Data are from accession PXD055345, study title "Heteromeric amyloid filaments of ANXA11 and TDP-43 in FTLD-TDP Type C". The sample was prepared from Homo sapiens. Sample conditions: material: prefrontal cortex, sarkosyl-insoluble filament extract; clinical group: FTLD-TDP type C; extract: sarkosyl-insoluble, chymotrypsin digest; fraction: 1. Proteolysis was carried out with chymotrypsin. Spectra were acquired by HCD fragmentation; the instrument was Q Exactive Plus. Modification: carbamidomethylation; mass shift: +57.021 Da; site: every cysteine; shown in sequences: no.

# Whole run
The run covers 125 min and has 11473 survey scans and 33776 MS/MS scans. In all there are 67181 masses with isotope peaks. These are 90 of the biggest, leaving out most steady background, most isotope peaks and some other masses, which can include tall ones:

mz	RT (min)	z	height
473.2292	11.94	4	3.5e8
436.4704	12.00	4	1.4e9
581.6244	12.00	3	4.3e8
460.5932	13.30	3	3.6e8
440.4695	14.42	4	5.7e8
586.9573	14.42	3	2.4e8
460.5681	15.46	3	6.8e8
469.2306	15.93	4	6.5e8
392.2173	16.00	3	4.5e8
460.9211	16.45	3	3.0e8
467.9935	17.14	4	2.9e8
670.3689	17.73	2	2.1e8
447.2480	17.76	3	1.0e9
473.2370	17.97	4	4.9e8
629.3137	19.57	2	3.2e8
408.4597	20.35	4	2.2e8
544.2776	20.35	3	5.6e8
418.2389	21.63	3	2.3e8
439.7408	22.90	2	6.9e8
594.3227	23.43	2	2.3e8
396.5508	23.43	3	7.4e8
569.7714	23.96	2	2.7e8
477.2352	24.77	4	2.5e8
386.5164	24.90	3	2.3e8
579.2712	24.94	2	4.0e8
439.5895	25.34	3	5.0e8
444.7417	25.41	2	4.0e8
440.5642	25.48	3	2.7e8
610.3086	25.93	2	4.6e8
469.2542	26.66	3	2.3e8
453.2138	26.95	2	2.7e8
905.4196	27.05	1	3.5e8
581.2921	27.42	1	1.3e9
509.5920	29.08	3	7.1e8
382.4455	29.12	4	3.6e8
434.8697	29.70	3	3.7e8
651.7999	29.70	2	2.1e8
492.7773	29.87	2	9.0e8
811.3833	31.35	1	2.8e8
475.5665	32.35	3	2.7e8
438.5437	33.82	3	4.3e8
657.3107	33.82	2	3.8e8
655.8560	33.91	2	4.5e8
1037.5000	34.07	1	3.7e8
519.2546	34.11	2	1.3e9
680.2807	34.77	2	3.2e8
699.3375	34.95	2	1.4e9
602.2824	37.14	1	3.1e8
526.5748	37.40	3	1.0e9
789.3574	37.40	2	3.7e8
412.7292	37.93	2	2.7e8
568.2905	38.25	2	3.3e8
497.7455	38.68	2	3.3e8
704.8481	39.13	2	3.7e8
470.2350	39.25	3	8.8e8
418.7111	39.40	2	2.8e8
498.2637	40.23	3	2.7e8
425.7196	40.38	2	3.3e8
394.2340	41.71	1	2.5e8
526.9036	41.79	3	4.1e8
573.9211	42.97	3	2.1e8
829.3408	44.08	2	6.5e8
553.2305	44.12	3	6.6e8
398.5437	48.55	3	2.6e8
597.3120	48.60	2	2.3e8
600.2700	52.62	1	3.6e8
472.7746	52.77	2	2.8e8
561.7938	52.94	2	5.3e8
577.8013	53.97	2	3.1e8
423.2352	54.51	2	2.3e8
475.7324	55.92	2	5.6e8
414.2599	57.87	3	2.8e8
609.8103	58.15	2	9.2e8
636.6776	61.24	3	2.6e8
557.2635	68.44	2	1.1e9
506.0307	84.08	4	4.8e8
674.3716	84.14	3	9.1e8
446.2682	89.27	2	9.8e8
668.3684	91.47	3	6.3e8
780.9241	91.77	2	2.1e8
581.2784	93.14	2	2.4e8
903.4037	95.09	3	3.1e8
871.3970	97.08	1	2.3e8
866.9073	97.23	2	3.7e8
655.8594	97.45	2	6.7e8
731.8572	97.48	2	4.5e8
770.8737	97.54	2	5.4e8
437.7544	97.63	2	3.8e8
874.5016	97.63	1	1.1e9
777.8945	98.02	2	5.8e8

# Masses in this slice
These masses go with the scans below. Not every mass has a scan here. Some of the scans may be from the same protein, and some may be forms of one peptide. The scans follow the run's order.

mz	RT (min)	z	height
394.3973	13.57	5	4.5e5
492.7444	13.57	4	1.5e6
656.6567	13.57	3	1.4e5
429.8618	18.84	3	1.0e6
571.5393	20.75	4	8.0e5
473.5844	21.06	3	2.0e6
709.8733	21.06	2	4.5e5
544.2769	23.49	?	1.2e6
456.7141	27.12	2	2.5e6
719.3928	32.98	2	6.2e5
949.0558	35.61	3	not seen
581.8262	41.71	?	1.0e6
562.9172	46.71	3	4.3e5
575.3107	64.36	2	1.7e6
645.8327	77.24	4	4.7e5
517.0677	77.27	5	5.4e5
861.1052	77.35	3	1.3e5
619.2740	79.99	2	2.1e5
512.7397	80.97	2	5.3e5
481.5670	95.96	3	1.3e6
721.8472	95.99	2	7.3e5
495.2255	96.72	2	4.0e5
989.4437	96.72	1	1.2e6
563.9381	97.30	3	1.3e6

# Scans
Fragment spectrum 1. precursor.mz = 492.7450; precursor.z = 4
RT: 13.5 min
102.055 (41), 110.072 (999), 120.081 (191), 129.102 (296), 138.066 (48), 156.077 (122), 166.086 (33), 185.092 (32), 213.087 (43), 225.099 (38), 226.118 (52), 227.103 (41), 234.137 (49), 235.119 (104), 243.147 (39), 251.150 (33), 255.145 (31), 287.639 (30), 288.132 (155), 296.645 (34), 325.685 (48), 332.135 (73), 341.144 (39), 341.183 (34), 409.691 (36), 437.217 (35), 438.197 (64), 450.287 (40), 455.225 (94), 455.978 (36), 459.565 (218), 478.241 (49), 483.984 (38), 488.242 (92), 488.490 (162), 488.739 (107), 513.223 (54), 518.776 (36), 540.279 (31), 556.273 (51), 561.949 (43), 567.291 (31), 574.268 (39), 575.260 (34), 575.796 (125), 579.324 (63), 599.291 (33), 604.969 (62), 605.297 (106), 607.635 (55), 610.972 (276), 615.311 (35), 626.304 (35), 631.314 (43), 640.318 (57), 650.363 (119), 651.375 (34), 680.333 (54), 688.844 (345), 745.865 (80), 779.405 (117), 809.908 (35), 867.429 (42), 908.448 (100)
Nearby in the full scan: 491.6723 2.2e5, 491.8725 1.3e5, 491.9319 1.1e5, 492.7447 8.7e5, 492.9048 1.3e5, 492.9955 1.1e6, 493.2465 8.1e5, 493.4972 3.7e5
Putative peptide: HPDKNPENKEEAERKF
Est. probability: 99%
Alternative assignments: none in contention
Protein: DnaJ homolog subfamily B member 6 (DNAJB6, O75190) (or a close relative)
Peak annotations: [(102.055, "imm. E"), (110.072, "imm. H"), (120.081, "imm. F"), (166.086, "y1"), (185.092, "int(PD-CO)"), (213.087, "int(PD)"), (227.103, "int(PE)"), (235.119, "b2"), (243.147, "int(KN)"), (287.639, "b5-H2O++"), (288.132, "b5-NH3++"), (296.645, "b5++"), (325.685, "y5++"), (332.135, "b3-H2O"), (341.144, "int(NPE)"), (341.183, "int(PDK)"), (409.691, "b7++"), (450.287, "y3"), (455.225, "int(PDKN)"), (459.565, "y11+++"), (478.241, "b4"), (488.242, "p-H2O++++"), (488.490, "p-NH3++++"), (488.739, "p-NH3++++ iso1"), (518.776, "y8++"), (540.279, "y13+++"), (574.268, "b5-H2O"), (575.260, "b5-NH3"), (575.796, "y9++"), (579.324, "y4"), (610.972, "y15+++"), (631.314, "y10-H2O++"), (640.318, "y10++"), (650.363, "y5"), (680.333, "y11-NH3++"), (688.844, "y11++"), (745.865, "y12++"), (779.405, "y6"), (809.908, "y13++"), (867.429, "y14++"), (908.448, "y7")]

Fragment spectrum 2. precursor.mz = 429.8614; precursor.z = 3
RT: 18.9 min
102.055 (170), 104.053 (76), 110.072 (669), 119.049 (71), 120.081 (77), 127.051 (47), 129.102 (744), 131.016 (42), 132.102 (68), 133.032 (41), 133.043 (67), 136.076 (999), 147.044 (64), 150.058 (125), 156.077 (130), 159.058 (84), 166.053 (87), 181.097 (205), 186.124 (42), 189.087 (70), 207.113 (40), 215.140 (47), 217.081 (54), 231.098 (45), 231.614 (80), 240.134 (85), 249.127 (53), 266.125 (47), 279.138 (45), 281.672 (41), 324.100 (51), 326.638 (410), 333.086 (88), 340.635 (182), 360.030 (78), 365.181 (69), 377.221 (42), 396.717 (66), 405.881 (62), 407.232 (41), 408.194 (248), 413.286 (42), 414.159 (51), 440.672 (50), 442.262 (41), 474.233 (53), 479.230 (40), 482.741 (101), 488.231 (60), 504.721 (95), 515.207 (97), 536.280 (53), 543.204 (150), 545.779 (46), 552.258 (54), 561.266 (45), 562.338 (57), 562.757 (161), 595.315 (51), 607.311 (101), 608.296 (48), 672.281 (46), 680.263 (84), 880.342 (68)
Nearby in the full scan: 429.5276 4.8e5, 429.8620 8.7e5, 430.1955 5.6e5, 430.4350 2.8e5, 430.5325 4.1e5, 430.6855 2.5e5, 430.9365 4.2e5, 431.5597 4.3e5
Putative peptide: YCGDTEGKKVM
Est. probability: 99%
Alternative assignments: none in contention
Protein: 2-oxoglutarate dehydrogenase complex component E1 (OGDH, Q02218)
Peak annotations: [(102.055, "imm. E"), (104.053, "imm. M"), (133.043, "imm. C(cam)"), (136.076, "imm. Y"), (150.058, "y1"), (249.127, "y2"), (281.672, "y5++"), (324.100, "b2"), (333.086, "int(CGD)"), (377.221, "y3"), (396.717, "y7++"), (413.286, "int(GKKV)"), (482.741, "y9++"), (562.338, "y5"), (562.757, "y10++")]

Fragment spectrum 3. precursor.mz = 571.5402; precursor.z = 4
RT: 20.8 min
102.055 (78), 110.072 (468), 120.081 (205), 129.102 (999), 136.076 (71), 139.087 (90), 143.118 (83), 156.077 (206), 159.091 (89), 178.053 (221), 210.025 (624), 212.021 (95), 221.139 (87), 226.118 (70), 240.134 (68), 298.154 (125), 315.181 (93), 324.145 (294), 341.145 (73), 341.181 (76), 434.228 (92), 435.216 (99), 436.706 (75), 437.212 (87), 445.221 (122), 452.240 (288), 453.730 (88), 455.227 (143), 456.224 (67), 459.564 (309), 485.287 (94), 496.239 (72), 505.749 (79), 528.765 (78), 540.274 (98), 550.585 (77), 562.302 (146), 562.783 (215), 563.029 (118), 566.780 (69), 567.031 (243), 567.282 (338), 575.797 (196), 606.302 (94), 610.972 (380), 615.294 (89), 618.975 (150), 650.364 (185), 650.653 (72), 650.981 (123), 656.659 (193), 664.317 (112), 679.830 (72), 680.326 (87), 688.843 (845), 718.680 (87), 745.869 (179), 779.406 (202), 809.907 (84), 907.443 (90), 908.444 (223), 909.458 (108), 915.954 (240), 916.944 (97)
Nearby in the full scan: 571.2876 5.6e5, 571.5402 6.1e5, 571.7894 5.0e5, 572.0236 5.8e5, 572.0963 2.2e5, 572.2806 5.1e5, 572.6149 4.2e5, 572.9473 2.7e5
Putative peptide: KWHPDKNPENKEEAERKF as its M+1 isotope
Est. probability: 99%
Alternative assignments: none in contention
Protein: DnaJ homolog subfamily B member 6 (DNAJB6, O75190) (or a close relative)
Peak annotations: [(102.055, "imm. E"), (110.072, "imm. H"), (120.081, "imm. F"), (159.091, "imm. W"), (298.154, "b2-NH3"), (315.181, "b2"), (324.145, "b5-NH3++"), (341.145, "int(NPE)"), (341.181, "int(PDK)"), (434.228, "b3-H2O"), (435.216, "b3-NH3"), (445.221, "b7-NH3++"), (452.240, "b3"), (453.730, "b7++"), (455.227, "int(PDKN)"), (459.564, "y11+++"), (485.287, "int(AERK)"), (540.274, "y13+++"), (562.302, "y4-NH3"), (566.780, "b9++"), (567.031, "p-NH3++++"), (567.282, "y9-NH3++"), (575.797, "y9++"), (610.972, "y15+++"), (615.294, "b10-NH3++"), (650.364, "y5"), (656.659, "y16+++"), (664.317, "b5"), (679.830, "y11-H2O++"), (680.326, "y11-NH3++"), (688.843, "y11++"), (718.680, "y17+++"), (745.869, "y12++"), (779.406, "y6"), (809.907, "y13++"), (907.443, "y15-NH3++"), (908.444, "y7"), (915.954, "y15++"), (916.944, "b15++")]

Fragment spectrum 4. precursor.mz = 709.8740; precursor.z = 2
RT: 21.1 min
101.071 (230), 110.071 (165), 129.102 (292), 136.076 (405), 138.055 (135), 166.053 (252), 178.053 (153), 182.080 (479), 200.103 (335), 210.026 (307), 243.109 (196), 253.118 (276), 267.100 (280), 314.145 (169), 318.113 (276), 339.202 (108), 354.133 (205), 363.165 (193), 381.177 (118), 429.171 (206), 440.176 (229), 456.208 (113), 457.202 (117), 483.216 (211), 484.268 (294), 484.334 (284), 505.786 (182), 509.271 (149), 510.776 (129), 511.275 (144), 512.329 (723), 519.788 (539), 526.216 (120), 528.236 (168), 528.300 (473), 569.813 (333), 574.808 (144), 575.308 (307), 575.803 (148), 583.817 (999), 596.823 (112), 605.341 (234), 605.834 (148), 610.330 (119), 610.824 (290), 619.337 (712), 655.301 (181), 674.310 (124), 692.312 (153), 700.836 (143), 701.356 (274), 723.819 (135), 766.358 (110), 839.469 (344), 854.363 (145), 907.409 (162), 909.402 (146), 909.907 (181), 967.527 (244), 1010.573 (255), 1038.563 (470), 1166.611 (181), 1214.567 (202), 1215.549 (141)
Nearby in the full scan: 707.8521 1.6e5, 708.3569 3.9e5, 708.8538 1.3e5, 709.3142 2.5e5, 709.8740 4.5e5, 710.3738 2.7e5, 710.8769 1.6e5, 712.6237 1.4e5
Putative peptide: KRQVPTEQAQAY
Est. probability: 99%
Alternative assignments: none in contention
Protein: Ras-related protein Rab-40B (RAB40B, Q12829)
Peak annotations: [(101.071, "imm. Q"), (136.076, "imm. Y"), (182.080, "y1"), (200.103, "int(QA)"), (253.118, "y2"), (363.165, "y3-H2O"), (381.177, "y3"), (456.208, "int(PTEQ)"), (457.202, "int(EQAQ)"), (484.268, "b8++"), (484.334, "a4"), (510.776, "b9-H2O++"), (511.275, "b9-NH3++"), (512.329, "b4"), (519.788, "b9++"), (574.808, "b10-H2O++"), (575.308, "b10-NH3++"), (583.817, "b10++"), (610.330, "b11-H2O++"), (610.824, "b11-NH3++"), (619.337, "b11++"), (655.301, "int(PTEQAQ)"), (701.356, "p-NH3++"), (839.469, "b7"), (907.409, "y8"), (967.527, "b8"), (1010.573, "a9"), (1038.563, "b9"), (1166.611, "b10")]

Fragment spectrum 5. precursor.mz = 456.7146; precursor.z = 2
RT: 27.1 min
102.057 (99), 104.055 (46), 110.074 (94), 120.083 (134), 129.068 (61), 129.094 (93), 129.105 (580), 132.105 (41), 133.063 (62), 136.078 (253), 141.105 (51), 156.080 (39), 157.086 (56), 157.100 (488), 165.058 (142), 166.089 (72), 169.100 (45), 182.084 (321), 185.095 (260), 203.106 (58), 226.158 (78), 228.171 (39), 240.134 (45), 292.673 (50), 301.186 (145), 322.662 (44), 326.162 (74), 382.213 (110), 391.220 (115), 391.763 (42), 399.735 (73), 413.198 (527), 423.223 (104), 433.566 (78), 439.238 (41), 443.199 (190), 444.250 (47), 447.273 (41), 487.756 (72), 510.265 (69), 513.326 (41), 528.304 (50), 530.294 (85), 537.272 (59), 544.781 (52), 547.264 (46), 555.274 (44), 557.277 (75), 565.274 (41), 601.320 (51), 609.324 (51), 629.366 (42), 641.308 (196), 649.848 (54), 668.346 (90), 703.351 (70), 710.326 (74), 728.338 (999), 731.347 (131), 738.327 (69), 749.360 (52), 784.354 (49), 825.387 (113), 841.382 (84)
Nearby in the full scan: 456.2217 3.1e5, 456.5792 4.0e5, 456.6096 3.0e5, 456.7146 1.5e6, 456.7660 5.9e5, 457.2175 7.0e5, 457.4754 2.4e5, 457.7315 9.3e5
Putative peptide: SPSMRATY
Est. probability: 99%
Alternative assignments: none in contention
Protein: Protein tweety homolog 2 (TTYH2, Q9BSA4)
Peak annotations: [(104.055, "imm. M"), (136.078, "imm. Y"), (157.100, "a2"), (182.084, "y1"), (185.095, "b2"), (413.198, "y7++"), (510.265, "y4"), (641.308, "y5"), (703.351, "a7"), (710.326, "y6-H2O"), (728.338, "y6"), (731.347, "b7"), (825.387, "y7")]

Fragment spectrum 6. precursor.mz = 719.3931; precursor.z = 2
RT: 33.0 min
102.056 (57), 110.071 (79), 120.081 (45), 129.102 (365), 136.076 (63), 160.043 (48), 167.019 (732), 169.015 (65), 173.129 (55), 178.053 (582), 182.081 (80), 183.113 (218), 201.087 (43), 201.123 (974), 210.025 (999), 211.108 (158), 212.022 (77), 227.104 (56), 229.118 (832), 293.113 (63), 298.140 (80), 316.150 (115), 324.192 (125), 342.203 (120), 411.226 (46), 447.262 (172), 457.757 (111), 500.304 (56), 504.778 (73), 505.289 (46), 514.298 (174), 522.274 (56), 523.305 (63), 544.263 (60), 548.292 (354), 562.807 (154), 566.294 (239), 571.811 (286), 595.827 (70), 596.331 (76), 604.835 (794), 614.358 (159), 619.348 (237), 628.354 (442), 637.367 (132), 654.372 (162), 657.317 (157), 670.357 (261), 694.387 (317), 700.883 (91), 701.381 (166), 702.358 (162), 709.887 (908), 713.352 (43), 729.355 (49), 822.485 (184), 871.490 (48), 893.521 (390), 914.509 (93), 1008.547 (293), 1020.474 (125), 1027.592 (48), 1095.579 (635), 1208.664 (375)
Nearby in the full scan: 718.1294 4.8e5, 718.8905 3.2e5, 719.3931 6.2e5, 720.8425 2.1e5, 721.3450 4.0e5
Putative peptide: EVLSDAKKRDIY as its M+1 isotope
Est. probability: 99%
Alternative assignments: none in contention
Protein: DnaJ homolog subfamily B member 6 (DNAJB6, O75190) (or a close relative)
Peak annotations: [(102.056, "a1"), (136.076, "imm. Y"), (182.081, "y1"), (201.123, "a2"), (211.108, "b2-H2O"), (229.118, "b2"), (298.140, "int(LSD-H2O)"), (316.150, "int(LSD)"), (324.192, "b3-H2O"), (342.203, "b3"), (411.226, "b4-H2O"), (447.262, "y7++"), (504.778, "y8++"), (505.289, "b9-H2O++"), (514.298, "b9++"), (544.263, "b5"), (548.292, "y9++"), (562.807, "b10-H2O++"), (566.294, "y4"), (571.811, "b10++"), (595.827, "y10-H2O++"), (596.331, "y10-H2O++ iso1"), (604.835, "y10++"), (619.348, "b11-H2O++"), (628.354, "b11++"), (654.372, "y11++"), (694.387, "y5"), (709.887, "p-H2O++"), (822.485, "y6"), (871.490, "b8"), (893.521, "y7"), (1008.547, "y8"), (1027.592, "b9"), (1095.579, "y9"), (1208.664, "y10")]

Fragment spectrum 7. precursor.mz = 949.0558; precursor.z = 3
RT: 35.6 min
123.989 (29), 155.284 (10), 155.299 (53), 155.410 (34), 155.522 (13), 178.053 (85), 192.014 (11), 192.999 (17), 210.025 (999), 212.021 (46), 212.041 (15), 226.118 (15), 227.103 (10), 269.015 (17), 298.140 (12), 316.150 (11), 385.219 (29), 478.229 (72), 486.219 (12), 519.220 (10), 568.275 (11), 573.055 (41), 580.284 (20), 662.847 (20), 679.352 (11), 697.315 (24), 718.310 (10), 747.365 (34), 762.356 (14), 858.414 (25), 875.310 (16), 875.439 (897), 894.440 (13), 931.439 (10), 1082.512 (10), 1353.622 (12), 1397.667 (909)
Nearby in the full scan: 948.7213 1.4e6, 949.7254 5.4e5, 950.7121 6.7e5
Putative peptide: no reliable match

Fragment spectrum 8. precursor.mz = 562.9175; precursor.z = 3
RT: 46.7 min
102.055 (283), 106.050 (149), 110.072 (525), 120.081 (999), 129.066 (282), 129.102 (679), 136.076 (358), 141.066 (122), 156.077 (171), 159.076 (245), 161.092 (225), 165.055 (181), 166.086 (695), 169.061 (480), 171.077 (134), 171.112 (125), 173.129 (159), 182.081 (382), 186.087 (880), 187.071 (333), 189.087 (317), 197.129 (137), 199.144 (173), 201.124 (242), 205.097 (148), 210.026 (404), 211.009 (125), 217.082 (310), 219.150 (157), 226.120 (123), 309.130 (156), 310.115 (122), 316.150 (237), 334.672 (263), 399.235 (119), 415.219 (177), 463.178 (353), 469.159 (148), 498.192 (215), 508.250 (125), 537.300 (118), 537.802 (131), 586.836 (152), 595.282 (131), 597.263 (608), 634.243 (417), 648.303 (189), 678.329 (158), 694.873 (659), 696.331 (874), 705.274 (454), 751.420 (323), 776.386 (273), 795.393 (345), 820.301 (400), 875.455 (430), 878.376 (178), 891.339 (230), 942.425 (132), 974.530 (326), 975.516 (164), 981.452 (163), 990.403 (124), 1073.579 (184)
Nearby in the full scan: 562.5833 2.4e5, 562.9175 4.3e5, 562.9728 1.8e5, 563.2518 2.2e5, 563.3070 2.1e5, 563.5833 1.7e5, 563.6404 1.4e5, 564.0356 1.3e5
Putative peptide: TSDGHVVVADAGNHCF as its M+1 isotope
Est. probability: 99%
Alternative assignments: none in contention
Protein: Tripartite motif-containing protein 3 (TRIM3, O75382)
Peak annotations: [(110.072, "imm. H"), (120.081, "imm. F"), (161.092, "a2"), (166.086, "y1"), (171.077, "b2-H2O"), (189.087, "b2"), (309.130, "int(GNH)"), (310.115, "int(DGH)"), (463.178, "y3"), (469.159, "int(GNHC)"), (498.192, "b5"), (597.263, "b6"), (634.243, "y5"), (678.329, "b7-H2O"), (696.331, "b7"), (705.274, "y6"), (795.393, "b8"), (820.301, "y7"), (891.339, "y8"), (981.452, "b10"), (990.403, "y9")]

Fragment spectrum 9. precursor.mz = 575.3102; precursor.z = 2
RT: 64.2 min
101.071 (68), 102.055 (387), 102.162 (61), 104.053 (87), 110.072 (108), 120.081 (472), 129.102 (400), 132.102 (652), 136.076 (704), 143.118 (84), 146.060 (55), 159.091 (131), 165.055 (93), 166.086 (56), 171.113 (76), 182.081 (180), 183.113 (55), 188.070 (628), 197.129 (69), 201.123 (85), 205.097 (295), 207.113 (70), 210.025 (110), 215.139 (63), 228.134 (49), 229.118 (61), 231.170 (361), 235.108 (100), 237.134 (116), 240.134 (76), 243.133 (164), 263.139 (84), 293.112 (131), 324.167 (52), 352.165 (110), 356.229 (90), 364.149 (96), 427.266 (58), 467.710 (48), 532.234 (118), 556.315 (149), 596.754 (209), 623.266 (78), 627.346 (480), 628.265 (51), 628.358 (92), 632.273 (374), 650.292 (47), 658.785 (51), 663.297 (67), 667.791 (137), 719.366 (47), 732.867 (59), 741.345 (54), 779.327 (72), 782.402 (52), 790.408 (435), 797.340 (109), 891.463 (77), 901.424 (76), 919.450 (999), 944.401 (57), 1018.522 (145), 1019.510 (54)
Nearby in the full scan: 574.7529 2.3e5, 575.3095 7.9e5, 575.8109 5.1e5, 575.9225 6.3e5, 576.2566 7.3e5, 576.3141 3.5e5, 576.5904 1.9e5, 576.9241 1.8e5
Putative peptide: KQVAEAYEVL
Est. probability: 99%
Alternative assignments: none in contention
Protein: DnaJ homolog subfamily B member 6 (DNAJB6, O75190) (or a close relative)
Peak annotations: [(101.071, "imm. Q"), (102.055, "imm. E"), (132.102, "y1"), (136.076, "imm. Y"), (231.170, "y2"), (240.134, "b2-NH3"), (356.229, "b3"), (364.149, "int(EAY)"), (427.266, "b4"), (627.346, "b6"), (790.408, "b7"), (919.450, "b8"), (1018.522, "b9")]

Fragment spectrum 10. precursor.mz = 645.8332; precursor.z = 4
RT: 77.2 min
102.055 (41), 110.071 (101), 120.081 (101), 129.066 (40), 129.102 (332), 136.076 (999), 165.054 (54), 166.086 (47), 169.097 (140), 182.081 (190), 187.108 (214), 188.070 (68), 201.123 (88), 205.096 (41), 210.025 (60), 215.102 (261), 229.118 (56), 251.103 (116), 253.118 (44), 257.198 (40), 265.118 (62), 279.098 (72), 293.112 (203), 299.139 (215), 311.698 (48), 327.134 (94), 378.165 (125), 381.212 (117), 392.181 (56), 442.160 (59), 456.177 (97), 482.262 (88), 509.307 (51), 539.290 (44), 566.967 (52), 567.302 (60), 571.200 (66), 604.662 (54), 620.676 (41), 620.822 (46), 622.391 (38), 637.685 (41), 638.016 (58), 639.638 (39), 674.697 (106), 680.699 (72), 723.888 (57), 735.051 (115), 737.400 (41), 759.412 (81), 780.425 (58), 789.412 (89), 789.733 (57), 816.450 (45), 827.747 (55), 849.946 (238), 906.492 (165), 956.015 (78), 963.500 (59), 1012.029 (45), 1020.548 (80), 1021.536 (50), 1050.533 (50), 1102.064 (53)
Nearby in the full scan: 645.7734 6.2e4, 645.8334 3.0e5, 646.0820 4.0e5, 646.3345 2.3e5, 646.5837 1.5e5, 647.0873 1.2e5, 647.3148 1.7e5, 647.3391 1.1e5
Putative peptide: VDYYEVLGVQRHASPEDIKKAY
Est. probability: 99%
Alternative assignments: none in contention
Protein: DnaJ homolog subfamily B member 6 (DNAJB6, O75190)
Peak annotations: [(102.055, "imm. E"), (110.071, "imm. H"), (136.076, "imm. Y"), (182.081, "y1"), (187.108, "a2"), (201.123, "int(EV-CO)"), (215.102, "b2"), (229.118, "int(EV)"), (251.103, "int(DY-CO)"), (253.118, "y2"), (257.198, "int(KK)"), (265.118, "int(YE-CO)"), (279.098, "int(DY)"), (293.112, "int(YE)"), (299.139, "int(YY-CO)"), (311.698, "y5++"), (327.134, "int(YY)"), (378.165, "b3"), (381.212, "y3"), (392.181, "int(YEV)"), (442.160, "int(DYY)"), (456.177, "int(YYE)"), (482.262, "y8++"), (509.307, "y4"), (566.967, "y15+++"), (567.302, "y15+++ iso1"), (571.200, "int(DYYE)"), (604.662, "y16+++"), (620.822, "y11-H2O++"), (622.391, "y5"), (637.685, "y17+++"), (638.016, "y17+++ iso1"), (680.699, "y18+++"), (735.051, "y19+++"), (789.412, "y20+++"), (827.747, "y21+++"), (849.946, "y15++"), (906.492, "y16++"), (956.015, "y17++"), (963.500, "y8"), (1012.029, "y18-NH3++"), (1020.548, "y18++"), (1050.533, "y9"), (1102.064, "y19++")]

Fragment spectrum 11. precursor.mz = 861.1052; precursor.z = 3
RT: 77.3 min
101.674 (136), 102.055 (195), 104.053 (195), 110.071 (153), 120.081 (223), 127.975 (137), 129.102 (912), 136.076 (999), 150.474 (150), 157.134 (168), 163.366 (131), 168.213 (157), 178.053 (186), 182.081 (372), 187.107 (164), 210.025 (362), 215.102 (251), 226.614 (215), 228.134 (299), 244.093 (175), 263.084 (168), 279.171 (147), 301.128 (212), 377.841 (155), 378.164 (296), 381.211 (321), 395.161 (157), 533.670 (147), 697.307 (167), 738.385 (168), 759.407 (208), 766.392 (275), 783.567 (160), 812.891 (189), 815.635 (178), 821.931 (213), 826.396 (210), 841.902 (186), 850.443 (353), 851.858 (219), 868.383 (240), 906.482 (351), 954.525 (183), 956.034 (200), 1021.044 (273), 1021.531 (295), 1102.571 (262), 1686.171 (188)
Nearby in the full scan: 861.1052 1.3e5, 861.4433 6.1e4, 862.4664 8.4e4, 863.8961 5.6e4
Relative to scan 10, this peptide measures about 0.99 Da heavier. Shared peaks include that scan's b2, b3, y1 and y3. Shifted by that mass, divided by the ion's charge: scan 10's y15++ to 850.443, y18++ to 1021.044, y19++ to 1102.571.
Putative peptide: VDYYEVLGVQ[Deamidated]RHASPEDIKKAY
Est. probability: 80%
Alternative assignments: none in contention
Protein: DnaJ homolog subfamily B member 6 (DNAJB6, O75190), if the peptide is right
Peak annotations: [(102.055, "imm. E"), (110.071, "imm. H"), (136.076, "imm. Y"), (182.081, "y1"), (187.107, "a2"), (215.102, "b2"), (378.164, "b3"), (381.211, "y3"), (766.392, "b13++"), (821.931, "y14++"), (850.443, "y15++"), (1021.044, "y18++"), (1102.571, "y19++")]

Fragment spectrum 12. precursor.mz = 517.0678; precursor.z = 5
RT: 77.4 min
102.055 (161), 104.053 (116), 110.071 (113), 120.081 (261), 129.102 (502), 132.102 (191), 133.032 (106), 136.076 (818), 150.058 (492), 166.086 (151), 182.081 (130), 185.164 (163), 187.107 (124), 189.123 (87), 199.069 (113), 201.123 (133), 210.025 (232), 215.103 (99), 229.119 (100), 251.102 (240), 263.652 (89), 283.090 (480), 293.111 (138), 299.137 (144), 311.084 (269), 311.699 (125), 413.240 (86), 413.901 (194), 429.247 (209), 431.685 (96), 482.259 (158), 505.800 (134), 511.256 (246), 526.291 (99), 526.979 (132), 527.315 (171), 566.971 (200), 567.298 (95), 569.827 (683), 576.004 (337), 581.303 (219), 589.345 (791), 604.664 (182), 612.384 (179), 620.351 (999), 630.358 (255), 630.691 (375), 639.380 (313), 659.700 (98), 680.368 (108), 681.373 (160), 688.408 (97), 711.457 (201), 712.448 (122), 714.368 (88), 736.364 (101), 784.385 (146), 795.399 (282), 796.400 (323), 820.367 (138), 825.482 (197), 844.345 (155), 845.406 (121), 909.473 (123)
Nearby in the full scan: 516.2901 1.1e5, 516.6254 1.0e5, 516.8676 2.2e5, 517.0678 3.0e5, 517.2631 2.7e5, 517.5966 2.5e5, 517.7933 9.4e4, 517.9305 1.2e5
Putative peptide: VDYYEVLGVQRHASPEDIKKAY as its M+1 isotope
Est. probability: 65%
Alternative assignments: none in contention
Protein: DnaJ homolog subfamily B member 6 (DNAJB6, O75190), if the peptide is right
Peak annotations: [(102.055, "imm. E"), (110.071, "imm. H"), (136.076, "imm. Y"), (182.081, "y1"), (187.107, "a2"), (215.103, "b2"), (311.699, "y5++"), (482.259, "y8++"), (566.971, "y15+++"), (604.664, "y16+++")]

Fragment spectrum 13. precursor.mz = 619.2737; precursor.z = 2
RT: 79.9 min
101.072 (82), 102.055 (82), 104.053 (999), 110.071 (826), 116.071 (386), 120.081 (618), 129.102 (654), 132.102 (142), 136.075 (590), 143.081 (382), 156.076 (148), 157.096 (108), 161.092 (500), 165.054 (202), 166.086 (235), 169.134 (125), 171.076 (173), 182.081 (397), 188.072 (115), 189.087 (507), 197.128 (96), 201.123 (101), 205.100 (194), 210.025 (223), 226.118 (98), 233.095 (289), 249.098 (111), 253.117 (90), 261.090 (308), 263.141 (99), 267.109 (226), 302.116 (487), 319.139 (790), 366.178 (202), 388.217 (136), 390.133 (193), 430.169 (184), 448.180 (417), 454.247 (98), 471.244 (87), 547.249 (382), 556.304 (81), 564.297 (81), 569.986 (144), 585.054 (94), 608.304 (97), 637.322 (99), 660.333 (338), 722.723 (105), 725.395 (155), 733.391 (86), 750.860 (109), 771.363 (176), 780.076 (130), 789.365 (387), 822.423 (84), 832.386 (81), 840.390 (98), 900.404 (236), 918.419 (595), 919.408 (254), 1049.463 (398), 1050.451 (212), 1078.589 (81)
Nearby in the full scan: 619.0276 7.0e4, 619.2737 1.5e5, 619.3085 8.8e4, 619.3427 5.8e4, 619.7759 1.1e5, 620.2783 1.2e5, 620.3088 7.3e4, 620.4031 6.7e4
Putative peptide: STMEELVEHY
Est. probability: 99%
Alternative assignments: none in contention
Protein: SH2/SH3 adapter protein NCK1 (NCK1, P16333)
Peak annotations: [(102.055, "imm. E"), (104.053, "imm. M"), (110.071, "imm. H"), (136.075, "imm. Y"), (161.092, "a2"), (171.076, "b2-H2O"), (182.081, "y1"), (189.087, "b2"), (205.100, "int(TM-CO)"), (233.095, "int(TM)"), (249.098, "int(EH-H2O)"), (261.090, "int(ME)"), (267.109, "int(EH)"), (302.116, "b3-H2O"), (319.139, "y2"), (366.178, "int(VEH)"), (390.133, "int(MEE)"), (430.169, "y3-H2O"), (448.180, "y3"), (471.244, "int(EELV)"), (547.249, "y4"), (660.333, "y5"), (771.363, "y6-H2O"), (900.404, "y7-H2O"), (918.419, "y7"), (919.408, "b8"), (1049.463, "y8")]

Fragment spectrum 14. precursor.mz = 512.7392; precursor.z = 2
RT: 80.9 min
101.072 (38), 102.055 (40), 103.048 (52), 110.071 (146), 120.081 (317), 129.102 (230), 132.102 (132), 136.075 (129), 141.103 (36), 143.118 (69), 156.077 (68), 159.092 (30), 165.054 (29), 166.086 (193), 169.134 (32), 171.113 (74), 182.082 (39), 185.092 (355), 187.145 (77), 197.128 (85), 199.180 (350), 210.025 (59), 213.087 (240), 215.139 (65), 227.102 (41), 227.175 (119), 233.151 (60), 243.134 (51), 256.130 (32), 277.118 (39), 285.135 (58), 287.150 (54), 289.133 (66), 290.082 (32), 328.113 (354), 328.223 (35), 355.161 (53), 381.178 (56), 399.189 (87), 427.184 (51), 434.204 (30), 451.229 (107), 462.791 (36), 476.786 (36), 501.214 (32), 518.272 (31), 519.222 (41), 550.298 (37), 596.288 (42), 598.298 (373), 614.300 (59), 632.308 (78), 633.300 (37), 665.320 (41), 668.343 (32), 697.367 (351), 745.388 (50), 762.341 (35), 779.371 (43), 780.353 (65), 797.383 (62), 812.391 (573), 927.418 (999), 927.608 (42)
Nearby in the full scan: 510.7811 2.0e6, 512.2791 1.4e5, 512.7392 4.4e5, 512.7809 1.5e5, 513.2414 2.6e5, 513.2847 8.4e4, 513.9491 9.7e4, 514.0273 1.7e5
Putative peptide: PDDVFREF
Est. probability: 99%
Alternative assignments: none in contention
Protein: DnaJ homolog subfamily B member 6 (DNAJB6, O75190)
Peak annotations: [(102.055, "imm. E"), (120.081, "imm. F"), (166.086, "y1"), (185.092, "a2"), (213.087, "b2"), (277.118, "y2-H2O"), (328.113, "b3"), (399.189, "a4"), (427.184, "b4"), (434.204, "y3-NH3"), (451.229, "y3"), (518.272, "int(DVFR)"), (598.298, "y4"), (697.367, "y5"), (812.391, "y6"), (927.418, "y7")]

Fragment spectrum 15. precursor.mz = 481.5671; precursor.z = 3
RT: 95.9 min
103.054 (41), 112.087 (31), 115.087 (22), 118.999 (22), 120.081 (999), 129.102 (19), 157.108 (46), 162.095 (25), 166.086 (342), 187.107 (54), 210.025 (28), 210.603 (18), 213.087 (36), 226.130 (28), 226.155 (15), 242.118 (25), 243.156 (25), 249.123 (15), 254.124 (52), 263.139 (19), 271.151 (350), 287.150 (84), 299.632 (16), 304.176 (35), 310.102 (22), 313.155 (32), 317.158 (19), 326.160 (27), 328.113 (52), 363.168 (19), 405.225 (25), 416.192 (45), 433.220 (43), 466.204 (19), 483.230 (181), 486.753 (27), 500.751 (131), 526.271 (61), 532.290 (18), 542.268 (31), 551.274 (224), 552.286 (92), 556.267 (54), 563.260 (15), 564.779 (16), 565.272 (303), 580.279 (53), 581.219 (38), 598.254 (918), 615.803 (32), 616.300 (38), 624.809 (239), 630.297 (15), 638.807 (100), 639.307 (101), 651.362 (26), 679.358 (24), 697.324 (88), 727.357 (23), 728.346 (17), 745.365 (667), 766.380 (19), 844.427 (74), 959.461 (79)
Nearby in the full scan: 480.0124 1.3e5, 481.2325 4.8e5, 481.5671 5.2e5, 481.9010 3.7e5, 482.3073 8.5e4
Putative peptide: RNPDDVFREFF as its M+1 isotope
Est. probability: 99%
Alternative assignments: none in contention
Protein: DnaJ homolog subfamily B member 6 (DNAJB6, O75190)
Peak annotations: [(112.087, "imm. R-NH3"), (120.081, "imm. F"), (166.086, "y1"), (213.087, "int(PD)"), (242.118, "b4++"), (243.156, "a2"), (254.124, "b2-NH3"), (271.151, "b2"), (299.632, "b5++"), (304.176, "int(FR)"), (313.155, "y2"), (328.113, "int(PDD)"), (433.220, "int(FRE)"), (466.204, "b4-NH3"), (483.230, "b4"), (500.751, "b8++"), (532.290, "int(VFRE)"), (556.267, "b9-H2O++"), (565.272, "b9++"), (598.254, "b5"), (630.297, "b10-NH3++"), (638.807, "b10++"), (639.307, "b10++ iso1"), (697.324, "b6"), (727.357, "y5-H2O"), (728.346, "y5-NH3"), (745.365, "y5"), (844.427, "y6"), (959.461, "y7")]

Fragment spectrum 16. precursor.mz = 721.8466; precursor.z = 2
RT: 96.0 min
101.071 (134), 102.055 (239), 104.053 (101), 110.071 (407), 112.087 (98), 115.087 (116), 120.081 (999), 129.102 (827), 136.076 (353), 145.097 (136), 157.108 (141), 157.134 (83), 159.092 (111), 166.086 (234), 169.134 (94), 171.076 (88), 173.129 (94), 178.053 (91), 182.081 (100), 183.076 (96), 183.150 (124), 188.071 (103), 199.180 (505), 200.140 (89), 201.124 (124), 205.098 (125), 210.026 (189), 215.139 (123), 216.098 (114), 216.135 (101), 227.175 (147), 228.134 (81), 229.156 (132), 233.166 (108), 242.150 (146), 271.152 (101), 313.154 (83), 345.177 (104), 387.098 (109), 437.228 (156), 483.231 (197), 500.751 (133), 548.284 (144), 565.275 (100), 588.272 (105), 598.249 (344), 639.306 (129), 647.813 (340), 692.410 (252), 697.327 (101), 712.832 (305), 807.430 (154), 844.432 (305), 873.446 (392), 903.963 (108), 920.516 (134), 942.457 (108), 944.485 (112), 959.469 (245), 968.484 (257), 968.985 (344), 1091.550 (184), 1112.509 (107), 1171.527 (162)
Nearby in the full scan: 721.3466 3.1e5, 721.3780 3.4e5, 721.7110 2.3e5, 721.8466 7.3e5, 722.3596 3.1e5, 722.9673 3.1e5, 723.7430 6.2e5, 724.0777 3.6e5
Putative peptide: RNPDDVFREFF as its M+1 isotope
Est. probability: 99%
Alternative assignments: none in contention
Protein: DnaJ homolog subfamily B member 6 (DNAJB6, O75190)
Peak annotations: [(102.055, "imm. E"), (112.087, "imm. R-NH3"), (120.081, "imm. F"), (166.086, "y1"), (271.152, "b2"), (313.154, "y2"), (483.231, "b4"), (500.751, "b8++"), (565.275, "b9++"), (598.249, "b5"), (697.327, "b6"), (712.832, "p-NH3++"), (844.432, "y6"), (959.469, "y7"), (1112.509, "b9-NH3"), (1171.527, "y9")]

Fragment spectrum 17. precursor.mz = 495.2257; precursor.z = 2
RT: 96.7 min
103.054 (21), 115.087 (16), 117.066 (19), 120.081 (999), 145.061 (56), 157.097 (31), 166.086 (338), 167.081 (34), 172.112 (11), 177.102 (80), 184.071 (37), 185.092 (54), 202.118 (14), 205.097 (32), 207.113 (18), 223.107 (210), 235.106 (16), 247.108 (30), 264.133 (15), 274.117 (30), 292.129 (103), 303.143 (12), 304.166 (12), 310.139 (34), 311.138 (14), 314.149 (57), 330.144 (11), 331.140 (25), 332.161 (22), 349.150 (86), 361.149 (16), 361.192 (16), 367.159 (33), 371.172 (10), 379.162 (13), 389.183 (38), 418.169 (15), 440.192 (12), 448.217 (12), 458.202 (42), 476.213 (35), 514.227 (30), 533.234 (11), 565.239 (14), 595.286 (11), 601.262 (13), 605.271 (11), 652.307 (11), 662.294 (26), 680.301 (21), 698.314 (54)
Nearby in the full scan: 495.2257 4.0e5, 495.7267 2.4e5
Putative peptide: SGFPSFGSGF
Est. probability: 90%
Alternative assignments: none in contention
Protein: DnaJ homolog subfamily B member 6 (DNAJB6, O75190)
Peak annotations: [(117.066, "a2"), (120.081, "imm. F"), (145.061, "b2"), (157.097, "int(PS-CO)"), (166.086, "y1"), (167.081, "int(PS-H2O)"), (185.092, "int(PS)"), (205.097, "y2-H2O"), (207.113, "int(SF-CO)"), (223.107, "y2"), (235.106, "int(SF)"), (264.133, "a3"), (274.117, "b3-H2O"), (292.129, "b3"), (310.139, "y3"), (314.149, "int(FPS-H2O)"), (332.161, "int(FPS)"), (349.150, "y4-H2O"), (367.159, "y4"), (371.172, "b4-H2O"), (379.162, "int(SFGS)"), (389.183, "b4"), (448.217, "a5"), (458.202, "b5-H2O"), (476.213, "b5"), (514.227, "y5"), (533.234, "int(PSFGSG)"), (601.262, "y6"), (605.271, "b6-H2O"), (652.307, "a7"), (662.294, "b7-H2O"), (680.301, "b7"), (698.314, "y7")]

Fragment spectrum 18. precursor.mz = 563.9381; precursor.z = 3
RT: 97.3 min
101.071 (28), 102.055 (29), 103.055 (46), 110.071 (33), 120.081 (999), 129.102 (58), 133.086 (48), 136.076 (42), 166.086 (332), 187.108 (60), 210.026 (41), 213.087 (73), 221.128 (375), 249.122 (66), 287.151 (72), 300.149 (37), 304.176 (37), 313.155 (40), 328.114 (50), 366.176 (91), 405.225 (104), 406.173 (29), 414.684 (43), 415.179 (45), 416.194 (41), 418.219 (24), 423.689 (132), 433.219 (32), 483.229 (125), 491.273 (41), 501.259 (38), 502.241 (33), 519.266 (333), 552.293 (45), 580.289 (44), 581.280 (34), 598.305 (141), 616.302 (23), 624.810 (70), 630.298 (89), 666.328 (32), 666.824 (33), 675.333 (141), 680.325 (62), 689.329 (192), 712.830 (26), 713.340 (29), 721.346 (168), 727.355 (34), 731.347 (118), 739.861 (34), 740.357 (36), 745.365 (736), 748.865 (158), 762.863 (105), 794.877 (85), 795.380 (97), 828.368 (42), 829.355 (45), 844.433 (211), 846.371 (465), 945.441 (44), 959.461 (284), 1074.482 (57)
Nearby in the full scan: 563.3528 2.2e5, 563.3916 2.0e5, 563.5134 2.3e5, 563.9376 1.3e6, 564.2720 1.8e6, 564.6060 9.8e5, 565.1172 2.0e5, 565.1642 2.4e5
Putative peptide: TFRNPDDVFREFF
Est. probability: 99%
Alternative assignments: none in contention
Protein: DnaJ homolog subfamily B member 6 (DNAJB6, O75190)
Peak annotations: [(102.055, "imm. E"), (120.081, "imm. F"), (166.086, "y1"), (213.087, "int(PD)"), (221.128, "a2"), (249.122, "b2"), (300.149, "b5-NH3++"), (304.176, "int(FR)"), (313.155, "y2"), (328.114, "int(PDD)"), (366.176, "b6++"), (405.225, "b3"), (414.684, "b7-H2O++"), (415.179, "b7-NH3++"), (418.219, "int(FRN)"), (423.689, "b7++"), (433.219, "int(FRE)"), (483.229, "int(RNPD)"), (491.273, "a4"), (501.259, "b4-H2O"), (502.241, "b4-NH3"), (519.266, "b4"), (580.289, "y4-H2O"), (624.810, "b10++"), (680.325, "b11-H2O++"), (689.329, "b11++"), (712.830, "y11-NH3++"), (713.340, "b6-H2O"), (721.346, "y11++"), (727.355, "y5-H2O"), (731.347, "b6"), (745.365, "y5"), (762.863, "b12++"), (794.877, "y12++"), (795.380, "y12++ iso1"), (828.368, "b7-H2O"), (844.433, "y6"), (846.371, "b7"), (945.441, "b8"), (959.461, "y7"), (1074.482, "y8")]

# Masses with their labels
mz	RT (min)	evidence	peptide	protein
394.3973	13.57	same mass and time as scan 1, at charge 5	HPDKNPENKEEAERKF	DNAJB6 (or a close relative)
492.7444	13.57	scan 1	HPDKNPENKEEAERKF	DNAJB6 (or a close relative)
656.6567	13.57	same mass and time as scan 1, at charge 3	HPDKNPENKEEAERKF	DNAJB6 (or a close relative)
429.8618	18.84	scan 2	YCGDTEGKKVM	OGDH
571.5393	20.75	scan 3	KWHPDKNPENKEEAERKF as its M+1 isotope	DNAJB6 (or a close relative)
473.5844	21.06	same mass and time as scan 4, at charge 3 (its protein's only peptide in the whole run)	KRQVPTEQAQAY	RAB40B (rests on one peptide)
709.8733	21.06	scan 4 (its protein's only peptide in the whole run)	KRQVPTEQAQAY	RAB40B (rests on one peptide)
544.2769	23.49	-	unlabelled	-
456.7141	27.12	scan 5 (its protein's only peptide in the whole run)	SPSMRATY	TTYH2 (rests on one peptide)
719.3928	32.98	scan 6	EVLSDAKKRDIY as its M+1 isotope	DNAJB6 (or a close relative)
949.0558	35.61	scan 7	unlabelled	-
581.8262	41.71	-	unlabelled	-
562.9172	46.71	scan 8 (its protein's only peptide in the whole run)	TSDGHVVVADAGNHCF as its M+1 isotope	TRIM3 (rests on one peptide)
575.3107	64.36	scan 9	KQVAEAYEVL	DNAJB6 (or a close relative)
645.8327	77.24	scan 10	VDYYEVLGVQRHASPEDIKKAY	DNAJB6
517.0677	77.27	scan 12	VDYYEVLGVQRHASPEDIKKAY as its M+1 isotope (uncertain)	DNAJB6, if the peptide is right
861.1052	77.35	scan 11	VDYYEVLGVQ[Deamidated]RHASPEDIKKAY (uncertain)	DNAJB6, if the peptide is right
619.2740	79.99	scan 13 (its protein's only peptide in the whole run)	STMEELVEHY	NCK1 (rests on one peptide)
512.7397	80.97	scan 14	PDDVFREF	DNAJB6
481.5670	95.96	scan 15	RNPDDVFREFF as its M+1 isotope	DNAJB6
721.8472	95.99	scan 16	RNPDDVFREFF as its M+1 isotope	DNAJB6
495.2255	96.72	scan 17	SGFPSFGSGF	DNAJB6
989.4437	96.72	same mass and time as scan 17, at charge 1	SGFPSFGSGF	DNAJB6
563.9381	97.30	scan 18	TFRNPDDVFREFF	DNAJB6

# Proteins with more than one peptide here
- Scans 1, 3, 6, 9, 10, 14, 15, 16, 17 and 18: 9 peptides of DnaJ homolog subfamily B member 6 (DNAJB6, O75190). These scans cover residues 2-23, 29-65, 92-104 and 145-154 of its 326 residues. 4 of the peptides could also come from a close relative. Scans 11 and 12 may belong here too.